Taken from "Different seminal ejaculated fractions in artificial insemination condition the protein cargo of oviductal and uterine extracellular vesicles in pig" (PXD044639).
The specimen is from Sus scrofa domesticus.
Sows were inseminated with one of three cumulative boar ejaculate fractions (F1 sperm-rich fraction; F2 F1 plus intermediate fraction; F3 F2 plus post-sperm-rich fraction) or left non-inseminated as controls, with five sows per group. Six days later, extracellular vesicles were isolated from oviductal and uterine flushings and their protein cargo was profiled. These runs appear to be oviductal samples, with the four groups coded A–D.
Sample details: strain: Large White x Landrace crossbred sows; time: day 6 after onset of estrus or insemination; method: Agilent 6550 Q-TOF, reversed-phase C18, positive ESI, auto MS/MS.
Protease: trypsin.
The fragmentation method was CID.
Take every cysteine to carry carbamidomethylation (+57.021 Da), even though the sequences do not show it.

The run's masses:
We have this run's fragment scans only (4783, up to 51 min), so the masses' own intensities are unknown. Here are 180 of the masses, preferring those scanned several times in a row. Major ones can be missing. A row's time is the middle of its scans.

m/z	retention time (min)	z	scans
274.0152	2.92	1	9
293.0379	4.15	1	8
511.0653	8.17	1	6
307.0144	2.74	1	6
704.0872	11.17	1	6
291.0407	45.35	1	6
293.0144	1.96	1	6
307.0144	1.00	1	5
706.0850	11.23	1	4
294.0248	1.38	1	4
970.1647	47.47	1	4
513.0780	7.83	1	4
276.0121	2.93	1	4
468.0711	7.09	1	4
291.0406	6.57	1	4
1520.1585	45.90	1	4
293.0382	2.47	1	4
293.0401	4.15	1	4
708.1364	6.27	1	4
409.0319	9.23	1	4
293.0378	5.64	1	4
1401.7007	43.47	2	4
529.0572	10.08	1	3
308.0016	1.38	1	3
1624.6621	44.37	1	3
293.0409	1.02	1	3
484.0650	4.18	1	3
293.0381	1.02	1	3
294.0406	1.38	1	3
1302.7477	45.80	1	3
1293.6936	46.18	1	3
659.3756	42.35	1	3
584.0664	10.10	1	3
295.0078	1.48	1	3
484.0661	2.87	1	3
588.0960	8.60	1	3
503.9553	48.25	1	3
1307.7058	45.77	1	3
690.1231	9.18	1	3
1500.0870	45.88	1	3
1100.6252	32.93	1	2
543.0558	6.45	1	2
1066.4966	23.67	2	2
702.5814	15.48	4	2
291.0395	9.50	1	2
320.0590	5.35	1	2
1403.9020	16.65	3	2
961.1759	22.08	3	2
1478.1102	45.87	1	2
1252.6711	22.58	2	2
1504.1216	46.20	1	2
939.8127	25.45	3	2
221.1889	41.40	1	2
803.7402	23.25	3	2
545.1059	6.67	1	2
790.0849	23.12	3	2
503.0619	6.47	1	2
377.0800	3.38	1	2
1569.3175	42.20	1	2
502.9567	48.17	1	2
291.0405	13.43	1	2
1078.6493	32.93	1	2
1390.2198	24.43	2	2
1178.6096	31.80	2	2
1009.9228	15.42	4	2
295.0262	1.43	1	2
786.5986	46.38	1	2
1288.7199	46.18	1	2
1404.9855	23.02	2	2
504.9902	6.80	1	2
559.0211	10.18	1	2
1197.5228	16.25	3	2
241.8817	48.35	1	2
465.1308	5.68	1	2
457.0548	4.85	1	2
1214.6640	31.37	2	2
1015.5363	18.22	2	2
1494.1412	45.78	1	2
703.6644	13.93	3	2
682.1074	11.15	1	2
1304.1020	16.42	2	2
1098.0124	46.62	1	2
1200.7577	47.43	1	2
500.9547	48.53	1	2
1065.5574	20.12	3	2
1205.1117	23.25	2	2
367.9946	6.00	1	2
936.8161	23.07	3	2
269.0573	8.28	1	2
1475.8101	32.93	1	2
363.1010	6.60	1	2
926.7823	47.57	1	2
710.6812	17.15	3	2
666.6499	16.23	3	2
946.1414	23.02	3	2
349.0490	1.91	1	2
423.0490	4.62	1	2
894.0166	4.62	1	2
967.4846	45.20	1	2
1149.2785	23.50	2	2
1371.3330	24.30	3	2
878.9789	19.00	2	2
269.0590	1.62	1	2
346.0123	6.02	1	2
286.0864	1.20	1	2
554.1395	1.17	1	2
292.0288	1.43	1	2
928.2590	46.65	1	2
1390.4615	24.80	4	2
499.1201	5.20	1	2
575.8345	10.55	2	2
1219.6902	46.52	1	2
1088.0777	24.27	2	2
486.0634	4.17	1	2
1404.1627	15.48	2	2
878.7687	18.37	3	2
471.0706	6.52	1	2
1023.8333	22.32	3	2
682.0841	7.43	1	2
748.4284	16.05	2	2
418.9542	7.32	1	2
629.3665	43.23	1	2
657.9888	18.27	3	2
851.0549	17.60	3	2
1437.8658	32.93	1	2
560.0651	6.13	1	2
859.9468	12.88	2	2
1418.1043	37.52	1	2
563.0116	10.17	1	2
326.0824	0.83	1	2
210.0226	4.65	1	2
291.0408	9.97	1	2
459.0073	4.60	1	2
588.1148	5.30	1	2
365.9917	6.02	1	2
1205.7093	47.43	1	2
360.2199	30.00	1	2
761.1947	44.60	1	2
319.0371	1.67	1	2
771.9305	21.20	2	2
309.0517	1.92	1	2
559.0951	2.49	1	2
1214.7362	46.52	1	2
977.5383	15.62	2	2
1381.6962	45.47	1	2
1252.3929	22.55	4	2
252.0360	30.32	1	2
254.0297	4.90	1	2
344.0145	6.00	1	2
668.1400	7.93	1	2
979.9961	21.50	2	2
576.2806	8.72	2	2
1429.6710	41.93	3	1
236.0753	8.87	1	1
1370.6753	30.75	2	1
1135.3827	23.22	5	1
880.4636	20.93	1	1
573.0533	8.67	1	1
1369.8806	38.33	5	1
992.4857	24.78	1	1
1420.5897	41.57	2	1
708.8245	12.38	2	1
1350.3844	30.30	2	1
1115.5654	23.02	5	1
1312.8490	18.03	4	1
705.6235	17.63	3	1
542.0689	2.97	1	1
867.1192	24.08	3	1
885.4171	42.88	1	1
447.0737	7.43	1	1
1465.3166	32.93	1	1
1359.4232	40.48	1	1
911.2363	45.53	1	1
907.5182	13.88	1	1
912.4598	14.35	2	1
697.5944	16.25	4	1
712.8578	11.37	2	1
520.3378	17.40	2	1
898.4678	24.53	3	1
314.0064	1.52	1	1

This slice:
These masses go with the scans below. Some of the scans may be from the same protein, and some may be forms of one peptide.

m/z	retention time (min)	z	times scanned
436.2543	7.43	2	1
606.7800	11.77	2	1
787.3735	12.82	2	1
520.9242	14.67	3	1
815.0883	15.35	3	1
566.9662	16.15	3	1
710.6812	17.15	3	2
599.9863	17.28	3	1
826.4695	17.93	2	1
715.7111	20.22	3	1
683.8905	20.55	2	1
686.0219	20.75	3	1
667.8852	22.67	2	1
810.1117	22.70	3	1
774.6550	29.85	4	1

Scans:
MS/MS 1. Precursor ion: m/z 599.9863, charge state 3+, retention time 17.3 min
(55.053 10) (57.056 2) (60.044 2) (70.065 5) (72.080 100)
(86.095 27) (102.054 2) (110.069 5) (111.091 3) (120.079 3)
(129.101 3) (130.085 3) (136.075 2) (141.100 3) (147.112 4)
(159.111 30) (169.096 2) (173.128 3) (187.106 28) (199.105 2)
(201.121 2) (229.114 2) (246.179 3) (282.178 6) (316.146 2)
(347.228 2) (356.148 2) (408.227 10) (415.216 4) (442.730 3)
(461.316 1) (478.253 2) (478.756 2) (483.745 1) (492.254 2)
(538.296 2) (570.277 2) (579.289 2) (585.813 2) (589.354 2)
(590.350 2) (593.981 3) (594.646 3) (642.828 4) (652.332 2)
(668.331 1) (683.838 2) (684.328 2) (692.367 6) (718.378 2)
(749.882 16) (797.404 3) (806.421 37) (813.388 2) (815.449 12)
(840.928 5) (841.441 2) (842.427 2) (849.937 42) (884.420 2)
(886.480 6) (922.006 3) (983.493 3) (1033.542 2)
Possible peptides:
1. VSLDVNHFAPEELTVK: confident, 99%
Source protein: Heat shock protein beta-1 (HSPB1, Q5S1U1)
Fragment annotation: 60.04 (immonium S), 70.07 (immonium P), 72.08 (immonium V), 86.10 (immonium L/I), 102.05 (immonium E), 110.07 (immonium H), 120.08 (immonium F), 129.10 (y1-H2O+), 130.09 (y1-NH3+), 147.11 (y1+), 159.11 (a2+), 169.10 (b2-H2O+), 173.13 (SL-CO internal), 187.11 (b2+), 201.12 (SL internal), 246.18 (y2+), 282.18 (b3-H2O+), 347.23 (y3+), 408.23 (y7++), 415.22 (b4+), 483.75 (b9-NH3++), 492.25 (b9++), 570.28 (PEELT internal), 585.81 (y10++), 589.35 (y5+), 593.98 (prec-H2O+++), 642.83 (y11++), 692.37 (y12++), 749.88 (y13++), 797.40 (y14-H2O++), 806.42 (y14++), 815.45 (y7+), 840.93 (y15-H2O++), 841.44 (y15-NH3++), 849.94 (y15++), 886.48 (y8+), 983.49 (b9+), 1033.54 (y9+)

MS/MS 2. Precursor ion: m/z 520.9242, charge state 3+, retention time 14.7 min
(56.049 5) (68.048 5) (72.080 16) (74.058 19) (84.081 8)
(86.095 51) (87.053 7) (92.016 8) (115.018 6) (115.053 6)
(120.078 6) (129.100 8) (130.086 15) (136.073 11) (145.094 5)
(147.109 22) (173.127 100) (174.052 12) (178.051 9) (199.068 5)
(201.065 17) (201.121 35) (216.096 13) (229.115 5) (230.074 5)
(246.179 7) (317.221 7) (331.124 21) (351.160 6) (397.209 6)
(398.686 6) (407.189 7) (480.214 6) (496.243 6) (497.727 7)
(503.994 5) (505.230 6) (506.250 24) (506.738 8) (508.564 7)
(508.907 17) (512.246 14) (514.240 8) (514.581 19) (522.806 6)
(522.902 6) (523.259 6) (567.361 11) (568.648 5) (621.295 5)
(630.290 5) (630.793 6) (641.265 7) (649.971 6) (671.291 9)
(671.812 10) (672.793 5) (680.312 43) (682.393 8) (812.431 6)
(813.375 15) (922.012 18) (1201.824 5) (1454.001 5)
Possible peptides: not identified

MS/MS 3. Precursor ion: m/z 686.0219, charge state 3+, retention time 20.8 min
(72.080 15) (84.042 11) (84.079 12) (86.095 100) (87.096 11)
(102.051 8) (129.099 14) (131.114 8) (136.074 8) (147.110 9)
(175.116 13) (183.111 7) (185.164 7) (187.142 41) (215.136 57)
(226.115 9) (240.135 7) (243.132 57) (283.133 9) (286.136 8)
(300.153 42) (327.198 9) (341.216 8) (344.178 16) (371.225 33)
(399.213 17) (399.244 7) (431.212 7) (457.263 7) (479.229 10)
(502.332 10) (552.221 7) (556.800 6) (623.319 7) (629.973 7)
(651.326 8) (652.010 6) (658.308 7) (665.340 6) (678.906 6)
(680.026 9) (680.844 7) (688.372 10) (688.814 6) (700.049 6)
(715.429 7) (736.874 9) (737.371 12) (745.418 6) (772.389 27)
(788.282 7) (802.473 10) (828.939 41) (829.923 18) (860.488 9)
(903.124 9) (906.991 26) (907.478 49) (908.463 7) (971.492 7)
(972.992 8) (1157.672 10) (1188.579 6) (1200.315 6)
Possible peptides:
1. LEGVLAEVAQHYQDTLIR picked at isotope +1: possible, 50%
Source protein: Ras GTPase-activating-like protein IQGAP1 (ZNF774, A0A8D1QUC7), if the peptide is right
Fragment annotation: 72.08 (immonium V), 86.10 (immonium L/I), 136.07 (immonium Y), 175.12 (y1+), 215.14 (a2+), 243.13 (b2+), 286.14 (EGV internal), 300.15 (b3+), 341.22 (GVLA internal), 371.23 (a4+), 399.21 (b4+), 502.33 (y4+), 680.03 (prec-NH3+++), 736.87 (y12++), 737.37 (y12++ M+1), 745.42 (y6+), 772.39 (y13++), 828.94 (y14++), 906.99 (y16++), 908.46 (y7+), 971.49 (y17++)

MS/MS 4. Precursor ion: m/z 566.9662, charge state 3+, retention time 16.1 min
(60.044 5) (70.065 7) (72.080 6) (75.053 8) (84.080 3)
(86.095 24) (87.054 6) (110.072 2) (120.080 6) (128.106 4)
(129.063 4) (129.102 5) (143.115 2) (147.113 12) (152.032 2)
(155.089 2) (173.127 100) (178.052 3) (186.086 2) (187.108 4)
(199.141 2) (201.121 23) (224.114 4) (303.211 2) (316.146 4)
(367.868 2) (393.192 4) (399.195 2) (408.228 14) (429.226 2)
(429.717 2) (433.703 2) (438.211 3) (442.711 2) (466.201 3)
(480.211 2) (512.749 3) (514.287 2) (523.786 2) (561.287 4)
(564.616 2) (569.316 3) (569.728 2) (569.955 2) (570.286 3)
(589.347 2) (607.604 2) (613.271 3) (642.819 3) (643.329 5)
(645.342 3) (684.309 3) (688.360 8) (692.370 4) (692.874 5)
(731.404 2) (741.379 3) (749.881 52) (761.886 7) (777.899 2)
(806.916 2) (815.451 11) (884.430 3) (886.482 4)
Relative to scan 1, this peptide measures about 99.06 Da lighter. The peaks in common include scan 1's y1+, y5+, y7+, y7++, y8+, y12++ and y13++. Moved by the same mass: scan 1's b4+ to 316.15 (b3+ here), b9+ to 884.43 (b8+ here).
Possible peptides:
1. SLDVNHFAPEELTVK: likely, 65%
Source protein: Heat shock protein beta-1 (HSPB1, Q5S1U1), if the peptide is right
Fragment annotation: 60.04 (a1+), 70.07 (immonium P), 72.08 (immonium V), 84.08 (immonium K-NH3), 86.10 (immonium L/I), 87.05 (immonium N), 110.07 (immonium H), 120.08 (immonium F), 129.10 (y1-H2O+), 147.11 (y1+), 173.13 (a2+), 201.12 (b2+), 316.15 (b3+), 408.23 (y7++), 442.71 (b8++), 466.20 (DVNH internal), 561.29 (prec-NH3+++), 589.35 (y5+), 692.37 (y12++), 692.87 (y12++ M+1), 741.38 (y13-NH3++), 749.88 (y13++), 815.45 (y7+), 884.43 (b8+), 886.48 (y8+)

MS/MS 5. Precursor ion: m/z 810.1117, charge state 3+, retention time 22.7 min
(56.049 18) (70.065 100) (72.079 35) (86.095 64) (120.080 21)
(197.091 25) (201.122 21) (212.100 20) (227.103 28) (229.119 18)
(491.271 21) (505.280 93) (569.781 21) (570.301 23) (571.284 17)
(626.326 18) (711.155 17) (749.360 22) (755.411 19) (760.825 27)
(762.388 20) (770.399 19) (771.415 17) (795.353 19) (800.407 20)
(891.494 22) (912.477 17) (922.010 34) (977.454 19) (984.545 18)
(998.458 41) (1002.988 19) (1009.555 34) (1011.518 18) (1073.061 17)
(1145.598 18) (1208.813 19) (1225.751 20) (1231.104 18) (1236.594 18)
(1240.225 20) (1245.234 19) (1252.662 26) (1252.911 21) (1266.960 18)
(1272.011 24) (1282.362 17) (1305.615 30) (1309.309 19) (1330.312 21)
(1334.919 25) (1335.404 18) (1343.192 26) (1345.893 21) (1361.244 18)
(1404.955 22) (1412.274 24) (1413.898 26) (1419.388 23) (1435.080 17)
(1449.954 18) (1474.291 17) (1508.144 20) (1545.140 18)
Possible peptides:
1. LHLAGVSVNPNGLFPPVEFPAPR: possible, 60%
Source protein: Fatty acid synthase (A0A4X1U8L3), if the peptide is right
Fragment annotation: 70.07 (immonium P), 72.08 (immonium V), 86.10 (immonium L/I), 120.08 (immonium F), 505.28 (y9++), 570.30 (y5-NH3+), 626.33 (PNGLFP internal), 891.49 (b9+), 912.48 (y8+), 1009.56 (y9+), 1252.66 (y11-NH3+)

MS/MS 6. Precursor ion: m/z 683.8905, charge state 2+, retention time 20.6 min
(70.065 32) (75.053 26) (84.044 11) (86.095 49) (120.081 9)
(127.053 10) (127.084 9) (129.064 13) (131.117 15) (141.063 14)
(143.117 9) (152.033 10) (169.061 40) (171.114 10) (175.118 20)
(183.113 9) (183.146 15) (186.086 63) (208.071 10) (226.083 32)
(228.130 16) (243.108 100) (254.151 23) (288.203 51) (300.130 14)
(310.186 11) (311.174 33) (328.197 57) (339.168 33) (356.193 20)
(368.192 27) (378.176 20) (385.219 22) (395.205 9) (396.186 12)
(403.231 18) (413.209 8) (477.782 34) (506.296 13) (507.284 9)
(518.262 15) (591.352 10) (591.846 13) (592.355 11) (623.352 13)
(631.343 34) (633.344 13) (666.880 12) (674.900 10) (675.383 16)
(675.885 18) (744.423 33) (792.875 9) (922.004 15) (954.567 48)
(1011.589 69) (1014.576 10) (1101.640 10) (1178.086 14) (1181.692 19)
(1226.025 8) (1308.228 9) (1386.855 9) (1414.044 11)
Possible peptides:
1. GQGLGPILLDDLR: confident, 99%
Source protein: Scavenger receptor cysteine-rich domain-containing protein DMBT1 (DMBT1, Q4A3R3)
Fragment annotation: 70.07 (immonium P), 84.04 (immonium Q-NH3), 86.10 (immonium L/I), 143.12 (GL-CO internal), 169.06 (b2-NH3+), 171.11 (GL internal), 175.12 (y1+), 186.09 (b2+), 226.08 (b3-NH3+), 243.11 (b3+), 288.20 (y2+), 328.20 (a4+), 339.17 (b4-NH3+), 356.19 (b4+), 385.22 (y3-H2O+), 395.21 (b5-H2O+), 396.19 (b5-NH3+), 403.23 (y3+), 413.21 (b5+), 477.78 (y8++), 506.30 (y9++), 518.26 (y4+), 591.35 (y11++), 623.35 (b7+), 631.34 (y5+), 675.38 (prec-NH3++), 675.89 (prec-NH3++ M+1), 744.42 (y6+), 954.57 (y8+), 1011.59 (y9+), 1181.69 (y11+)

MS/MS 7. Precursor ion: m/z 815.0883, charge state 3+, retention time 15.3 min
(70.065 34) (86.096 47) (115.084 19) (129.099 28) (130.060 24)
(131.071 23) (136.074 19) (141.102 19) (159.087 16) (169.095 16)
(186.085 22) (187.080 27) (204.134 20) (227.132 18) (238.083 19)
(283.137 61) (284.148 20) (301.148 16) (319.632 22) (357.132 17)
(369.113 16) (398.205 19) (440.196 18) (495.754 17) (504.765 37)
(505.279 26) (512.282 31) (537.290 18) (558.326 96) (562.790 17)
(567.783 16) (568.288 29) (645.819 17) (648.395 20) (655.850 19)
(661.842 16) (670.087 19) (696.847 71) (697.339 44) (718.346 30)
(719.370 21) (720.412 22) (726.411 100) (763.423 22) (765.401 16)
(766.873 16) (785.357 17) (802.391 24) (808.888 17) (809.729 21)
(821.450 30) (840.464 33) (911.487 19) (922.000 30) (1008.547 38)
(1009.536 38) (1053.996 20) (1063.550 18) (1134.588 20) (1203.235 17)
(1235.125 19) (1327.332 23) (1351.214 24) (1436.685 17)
Possible peptides:
1. LEQLHVTQGQWDPANPAPGSLGK: probable, 90%
Source protein: Fatty acid synthase (A0A4X1U8L3)
Fragment annotation: 70.07 (immonium P), 86.10 (immonium L/I), 204.13 (y2+), 283.14 (PAN internal), 558.33 (y6+), 718.35 (b12++), 719.37 (y14++), 720.41 (b6+), 726.41 (y8+), 766.87 (b13++), 802.39 (b14++), 821.45 (b7+), 840.46 (y9+), 911.49 (y10+), 1008.55 (y11+), 1134.59 (b10+)

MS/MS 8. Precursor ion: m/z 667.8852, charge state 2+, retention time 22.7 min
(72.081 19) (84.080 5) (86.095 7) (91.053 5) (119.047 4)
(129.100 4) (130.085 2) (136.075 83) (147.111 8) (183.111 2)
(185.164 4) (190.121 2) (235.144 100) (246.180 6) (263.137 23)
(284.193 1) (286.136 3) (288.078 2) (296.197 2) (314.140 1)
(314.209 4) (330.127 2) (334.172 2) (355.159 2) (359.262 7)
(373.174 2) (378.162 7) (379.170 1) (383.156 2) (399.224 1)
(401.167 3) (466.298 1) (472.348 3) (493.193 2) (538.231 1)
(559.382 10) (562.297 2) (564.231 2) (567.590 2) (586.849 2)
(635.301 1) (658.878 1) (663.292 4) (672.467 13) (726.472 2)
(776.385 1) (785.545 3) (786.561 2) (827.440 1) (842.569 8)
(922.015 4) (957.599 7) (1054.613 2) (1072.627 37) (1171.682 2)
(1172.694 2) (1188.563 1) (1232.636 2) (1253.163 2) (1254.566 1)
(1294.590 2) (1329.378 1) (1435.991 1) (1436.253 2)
Possible peptides:
1. YVDDGLISLLVK: confident, 99%
Source protein: Pyruvate kinase (PKM, A0A0B8S031)
Fragment annotation: 72.08 (immonium V), 84.08 (immonium K-NH3), 86.10 (immonium L/I), 130.09 (y1-NH3+), 136.08 (immonium Y), 147.11 (y1+), 235.14 (a2+), 246.18 (y2+), 263.14 (b2+), 286.14 (DGL internal), 296.20 (LIS-H2O internal), 314.21 (LIS internal), 330.13 (VDD internal), 359.26 (y3+), 378.16 (b3+), 399.22 (DGLI internal), 401.17 (DDGL internal), 472.35 (y4+), 493.19 (b4+), 559.38 (y5+), 635.30 (a6+), 658.88 (prec-H2O++), 663.29 (b6+), 672.47 (y6+), 776.39 (b7+), 785.55 (y7+), 842.57 (y8+), 957.60 (y9+), 1054.61 (y10-H2O+), 1072.63 (y10+), 1171.68 (y11+), 1172.69 (y11+ M+1)

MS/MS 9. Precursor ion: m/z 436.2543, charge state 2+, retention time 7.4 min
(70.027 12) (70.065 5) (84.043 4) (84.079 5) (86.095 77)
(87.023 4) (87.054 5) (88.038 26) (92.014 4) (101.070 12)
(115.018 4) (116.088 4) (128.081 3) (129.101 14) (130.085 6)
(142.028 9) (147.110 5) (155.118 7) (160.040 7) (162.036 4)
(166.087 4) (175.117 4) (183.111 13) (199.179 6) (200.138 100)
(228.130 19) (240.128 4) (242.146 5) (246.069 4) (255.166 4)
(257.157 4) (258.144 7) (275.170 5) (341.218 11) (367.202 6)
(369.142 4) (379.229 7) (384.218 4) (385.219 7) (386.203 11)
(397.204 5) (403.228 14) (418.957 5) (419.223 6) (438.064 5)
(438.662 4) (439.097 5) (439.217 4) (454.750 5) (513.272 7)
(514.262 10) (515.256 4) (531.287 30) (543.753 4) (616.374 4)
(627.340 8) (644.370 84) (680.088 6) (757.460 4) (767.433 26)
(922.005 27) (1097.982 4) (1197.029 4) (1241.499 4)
Possible peptides:
1. NLLQQQK: confident, 99%
Source protein: Keratin, type II cytoskeletal 8 (KRT4, A0A8D0U081) (or a close relative)
Fragment annotation: 84.04 (immonium Q-NH3), 84.08 (immonium K-NH3), 86.10 (immonium L/I), 87.05 (a1+), 101.07 (immonium Q), 129.10 (y1-H2O+), 130.09 (y1-NH3+), 147.11 (y1+), 200.14 (a2+), 228.13 (b2+), 258.14 (y2-NH3+), 275.17 (y2+), 341.22 (b3+), 379.23 (y6++), 385.22 (y3-H2O+), 386.20 (y3-NH3+), 403.23 (y3+), 513.27 (y4-H2O+), 514.26 (y4-NH3+), 531.29 (y4+), 627.34 (y5-NH3+), 644.37 (y5+), 757.46 (y6+)

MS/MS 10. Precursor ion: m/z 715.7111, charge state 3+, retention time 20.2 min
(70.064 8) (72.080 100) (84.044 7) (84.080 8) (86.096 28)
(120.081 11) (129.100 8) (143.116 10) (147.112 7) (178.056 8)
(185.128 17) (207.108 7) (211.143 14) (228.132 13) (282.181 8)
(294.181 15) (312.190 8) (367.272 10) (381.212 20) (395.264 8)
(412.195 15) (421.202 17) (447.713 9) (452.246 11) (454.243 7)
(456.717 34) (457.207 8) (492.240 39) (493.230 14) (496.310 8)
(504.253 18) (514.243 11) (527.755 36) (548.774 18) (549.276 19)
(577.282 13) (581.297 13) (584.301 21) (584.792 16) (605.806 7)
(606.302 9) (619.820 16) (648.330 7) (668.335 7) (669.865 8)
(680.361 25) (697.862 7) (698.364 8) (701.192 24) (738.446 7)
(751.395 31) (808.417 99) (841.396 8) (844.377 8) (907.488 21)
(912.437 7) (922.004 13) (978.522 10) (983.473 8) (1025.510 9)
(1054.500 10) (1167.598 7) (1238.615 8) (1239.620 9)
Possible peptides:
1. LAPITSDPTEAAAVGAVEASFK: confident, 99%
Source protein: Pyruvate kinase (PKM, A0A0B8S031)
Fragment annotation: 70.06 (immonium P), 72.08 (immonium V), 84.04 (immonium E-H2O), 84.08 (immonium K-NH3), 86.10 (immonium L/I), 120.08 (immonium F), 129.10 (y1-H2O+), 147.11 (y1+), 185.13 (b2+), 211.14 (PI internal), 228.13 (AVG internal), 282.18 (b3+), 294.18 (y2+), 312.19 (PIT internal), 367.27 (a4+), 381.21 (y3+), 395.26 (b4+), 452.25 (y4+), 454.24 (y9++), 496.31 (b5+), 581.30 (y5+), 680.36 (y6+), 698.36 (b7+), 751.40 (y7+), 808.42 (y8+), 907.49 (y9+), 978.52 (y10+), 1025.51 (b10+), 1167.60 (b12+), 1238.62 (b13+), 1239.62 (b13+ M+1)

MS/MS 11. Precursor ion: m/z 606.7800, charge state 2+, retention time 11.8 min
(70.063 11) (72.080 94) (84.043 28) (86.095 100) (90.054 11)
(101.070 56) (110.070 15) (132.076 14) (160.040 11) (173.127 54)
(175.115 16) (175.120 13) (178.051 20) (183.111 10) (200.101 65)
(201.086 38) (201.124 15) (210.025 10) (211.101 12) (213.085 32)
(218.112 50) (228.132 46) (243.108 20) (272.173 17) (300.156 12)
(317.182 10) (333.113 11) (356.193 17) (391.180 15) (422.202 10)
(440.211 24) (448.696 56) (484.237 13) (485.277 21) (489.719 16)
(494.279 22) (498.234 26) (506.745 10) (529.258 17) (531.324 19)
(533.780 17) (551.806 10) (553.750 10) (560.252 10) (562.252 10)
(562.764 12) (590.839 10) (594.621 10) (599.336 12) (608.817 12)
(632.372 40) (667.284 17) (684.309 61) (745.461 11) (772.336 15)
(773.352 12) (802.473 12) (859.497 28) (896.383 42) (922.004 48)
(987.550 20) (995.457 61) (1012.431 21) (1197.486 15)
Possible peptides:
1. LGHDFNPDVQA: confident, 98%
Source protein: Hemoglobin subunit beta (HBB, P02067) (or a close relative)
Fragment annotation: 70.06 (immonium P), 72.08 (immonium V), 84.04 (immonium Q-NH3), 86.10 (immonium L/I), 90.05 (y1+), 101.07 (immonium Q), 110.07 (immonium H), 200.10 (y2-H2O+), 201.09 (y2-NH3+), 213.09 (PD internal), 218.11 (y2+), 228.13 (VQ internal), 300.16 (y3-NH3+), 317.18 (y3+), 391.18 (b7++), 440.21 (PDVQ internal), 448.70 (b8++), 489.72 (b9-NH3++), 498.23 (b9++), 529.26 (y5+), 553.75 (b10-NH3++), 562.25 (b10++), 667.28 (b6-NH3+), 684.31 (b6+), 773.35 (y7-NH3+), 896.38 (b8+), 995.46 (b9+)

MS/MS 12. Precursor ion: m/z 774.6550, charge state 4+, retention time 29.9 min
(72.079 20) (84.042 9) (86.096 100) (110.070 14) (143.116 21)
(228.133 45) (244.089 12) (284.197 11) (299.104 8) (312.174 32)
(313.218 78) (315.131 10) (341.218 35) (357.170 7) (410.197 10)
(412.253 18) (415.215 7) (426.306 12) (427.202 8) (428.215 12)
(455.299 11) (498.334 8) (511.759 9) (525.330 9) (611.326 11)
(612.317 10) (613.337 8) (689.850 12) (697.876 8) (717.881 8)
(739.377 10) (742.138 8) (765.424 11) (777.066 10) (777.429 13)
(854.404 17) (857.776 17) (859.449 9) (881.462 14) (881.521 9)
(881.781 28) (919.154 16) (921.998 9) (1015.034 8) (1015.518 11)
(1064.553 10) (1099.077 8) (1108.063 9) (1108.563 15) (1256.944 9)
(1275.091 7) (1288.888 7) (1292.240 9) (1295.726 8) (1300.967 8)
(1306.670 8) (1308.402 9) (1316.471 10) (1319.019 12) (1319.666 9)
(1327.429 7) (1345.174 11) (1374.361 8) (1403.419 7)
Possible peptides:
1. IGGILANELSVDEAALHAAVIAINEAIDHR: probable, 90%
Source protein: Ras GTPase-activating-like protein IQGAP1 (ZNF774, A0A8D1QUC7)
Fragment annotation: 72.08 (immonium V), 86.10 (immonium L/I), 110.07 (immonium H), 143.12 (a2+), 228.13 (b3+), 284.20 (GIL internal), 312.17 (y2+), 315.13 (ANE internal), 341.22 (b4+), 412.25 (ILAN internal), 415.22 (LSVD internal), 427.20 (y3+), 428.22 (LANE internal), 525.33 (b6+), 611.33 (y5+), 717.88 (y27++++), 765.42 (y14++), 854.40 (y7+), 857.78 (y24+++), 881.46 (y25+++), 881.52 (b9+), 919.15 (y26+++), 1015.03 (y19++), 1064.55 (y20++), 1099.08 (y21-H2O++), 1108.06 (y21++), 1108.56 (y21++ M+1)

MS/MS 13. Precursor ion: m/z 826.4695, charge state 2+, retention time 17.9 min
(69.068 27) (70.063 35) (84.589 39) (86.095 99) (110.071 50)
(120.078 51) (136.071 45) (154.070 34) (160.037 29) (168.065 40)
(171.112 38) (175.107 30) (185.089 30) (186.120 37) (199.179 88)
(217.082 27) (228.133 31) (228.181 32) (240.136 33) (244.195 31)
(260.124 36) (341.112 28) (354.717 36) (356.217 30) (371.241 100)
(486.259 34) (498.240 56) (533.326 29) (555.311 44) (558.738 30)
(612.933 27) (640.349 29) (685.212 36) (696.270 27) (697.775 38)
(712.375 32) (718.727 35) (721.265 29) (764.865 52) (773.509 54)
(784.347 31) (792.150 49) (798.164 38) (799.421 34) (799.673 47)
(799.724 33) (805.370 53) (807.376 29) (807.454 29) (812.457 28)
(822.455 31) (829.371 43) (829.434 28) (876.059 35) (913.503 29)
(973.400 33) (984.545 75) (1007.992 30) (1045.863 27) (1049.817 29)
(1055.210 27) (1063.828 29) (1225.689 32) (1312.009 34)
Possible peptides:
1. LLEAQIATGGVIDPVR: confident, 99%
Source protein: Epiplakin (A0A8D0NKH7)
Fragment annotation: 70.06 (immonium P), 86.10 (immonium L/I), 199.18 (a2+), 356.22 (b3+), 371.24 (y3+), 486.26 (y4+), 555.31 (b5+), 640.35 (y13-NH3++), 812.46 (y8+), 913.50 (y9+), 984.55 (y10+), 1225.69 (y12+)

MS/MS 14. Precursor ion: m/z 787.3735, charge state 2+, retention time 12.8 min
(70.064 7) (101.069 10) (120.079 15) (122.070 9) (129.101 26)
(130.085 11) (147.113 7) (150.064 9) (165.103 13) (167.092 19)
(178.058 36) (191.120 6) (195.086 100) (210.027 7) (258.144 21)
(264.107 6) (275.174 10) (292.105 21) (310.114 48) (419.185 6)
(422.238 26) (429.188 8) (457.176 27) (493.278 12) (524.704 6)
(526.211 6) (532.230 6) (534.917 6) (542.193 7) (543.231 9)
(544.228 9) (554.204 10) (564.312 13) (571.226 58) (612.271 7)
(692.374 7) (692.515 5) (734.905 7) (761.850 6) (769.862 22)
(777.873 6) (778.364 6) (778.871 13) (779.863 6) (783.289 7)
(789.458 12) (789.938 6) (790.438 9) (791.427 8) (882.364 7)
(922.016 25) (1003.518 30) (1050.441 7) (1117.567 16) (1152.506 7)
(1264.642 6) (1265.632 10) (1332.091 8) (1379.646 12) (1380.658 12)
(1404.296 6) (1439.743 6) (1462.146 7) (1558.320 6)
Possible peptides:
1. GHDFNPDVQAAFQK: confident, 99%
Source protein: Hemoglobin subunit beta (HBB, P02067) (or a close relative)
Fragment annotation: 70.06 (immonium P), 120.08 (immonium F), 129.10 (y1-H2O+), 130.09 (y1-NH3+), 147.11 (y1+), 167.09 (a2+), 195.09 (b2+), 258.14 (y2-NH3+), 275.17 (y2+), 292.11 (b3-H2O+), 310.11 (b3+), 422.24 (y3+), 429.19 (a4+), 457.18 (b4+), 493.28 (y4+), 532.23 (b10-H2O++), 543.23 (a5+), 554.20 (b5-NH3+), 564.31 (y5+), 571.23 (b5+), 692.37 (y6+), 778.36 (prec-H2O++), 778.87 (prec-NH3++), 791.43 (y7+), 882.36 (b8+), 1003.52 (y9+), 1117.57 (y10+), 1152.51 (b11+), 1264.64 (y11+), 1379.65 (y12+), 1380.66 (y12+ M+1)

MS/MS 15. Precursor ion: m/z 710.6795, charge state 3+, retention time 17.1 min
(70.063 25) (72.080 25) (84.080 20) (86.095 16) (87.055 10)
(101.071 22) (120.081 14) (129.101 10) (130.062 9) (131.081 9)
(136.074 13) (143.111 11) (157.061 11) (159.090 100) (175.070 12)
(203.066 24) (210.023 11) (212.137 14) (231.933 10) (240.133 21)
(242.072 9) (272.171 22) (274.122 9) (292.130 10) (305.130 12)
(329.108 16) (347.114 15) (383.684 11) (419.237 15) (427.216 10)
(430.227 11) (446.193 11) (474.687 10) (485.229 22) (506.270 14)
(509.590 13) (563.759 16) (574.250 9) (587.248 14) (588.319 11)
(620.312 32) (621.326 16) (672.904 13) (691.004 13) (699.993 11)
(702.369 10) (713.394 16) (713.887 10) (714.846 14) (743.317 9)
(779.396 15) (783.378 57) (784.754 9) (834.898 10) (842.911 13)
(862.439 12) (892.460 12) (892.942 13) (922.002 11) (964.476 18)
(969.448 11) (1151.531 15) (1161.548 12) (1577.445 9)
Possible peptides:
1. SDGSVQKPGFSAWYNSFPR: confident, 99%
Source protein: Scavenger receptor cysteine-rich domain-containing protein DMBT1 (DMBT1, Q4A3R3)
Fragment annotation: 70.06 (immonium P), 72.08 (immonium V), 84.08 (immonium K-NH3), 87.06 (immonium N), 101.07 (immonium Q), 120.08 (immonium F), 136.07 (immonium Y), 159.09 (immonium W), 175.07 (a2+), 203.07 (b2+), 272.17 (y2+), 292.13 (GFS internal), 329.11 (b4-H2O+), 347.11 (b4+), 383.68 (y6-NH3++), 419.24 (y3+), 446.19 (b5+), 485.23 (y7++), 506.27 (y4+), 574.25 (b6+), 620.31 (y5+), 714.85 (y12++), 783.38 (y6+), 842.91 (y14++), 892.46 (y15++), 964.48 (y17++), 969.45 (y7+), 1161.55 (b12+)

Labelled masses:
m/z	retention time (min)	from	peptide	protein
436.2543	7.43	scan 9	NLLQQQK	KRT4 (or a close relative)
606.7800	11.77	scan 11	LGHDFNPDVQA	HBB (or a close relative)
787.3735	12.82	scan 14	GHDFNPDVQAAFQK	HBB (or a close relative)
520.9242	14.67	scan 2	unlabelled	-
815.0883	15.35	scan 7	LEQLHVTQGQWDPANPAPGSLGK	Fatty acid synthase (A0A4X1U8L3)
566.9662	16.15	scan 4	SLDVNHFAPEELTVK (uncertain)	HSPB1, if the peptide is right
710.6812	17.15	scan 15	SDGSVQKPGFSAWYNSFPR	DMBT1
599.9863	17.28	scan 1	VSLDVNHFAPEELTVK	HSPB1
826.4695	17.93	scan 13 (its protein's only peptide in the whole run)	LLEAQIATGGVIDPVR	Epiplakin (A0A8D0NKH7) (rests on one peptide)
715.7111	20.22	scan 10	LAPITSDPTEAAAVGAVEASFK	PKM
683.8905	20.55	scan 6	GQGLGPILLDDLR	DMBT1
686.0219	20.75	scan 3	LEGVLAEVAQHYQDTLIR picked at isotope +1 (uncertain)	ZNF774, if the peptide is right
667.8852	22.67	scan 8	YVDDGLISLLVK	PKM
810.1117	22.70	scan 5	LHLAGVSVNPNGLFPPVEFPAPR (uncertain)	Fatty acid synthase (A0A4X1U8L3), if the peptide is right
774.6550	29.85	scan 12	IGGILANELSVDEAALHAAVIAINEAIDHR	ZNF774

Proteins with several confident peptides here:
- Scans 6 and 15: 2 peptides of Scavenger receptor cysteine-rich domain-containing protein DMBT1 (DMBT1, Q4A3R3). These scans cover residues 140-152 and 612-630 of its 1204 residues.
- Scans 8 and 10: 2 peptides of Pyruvate kinase (PKM, A0A0B8S031). These scans cover residues 175-186 and 401-422 of its 531 residues.
- Scans 11 and 14: 2 peptides of Hemoglobin subunit beta (HBB, P02067). These scans cover residues 119-133 of its 147 residues. Each could also come from a close relative.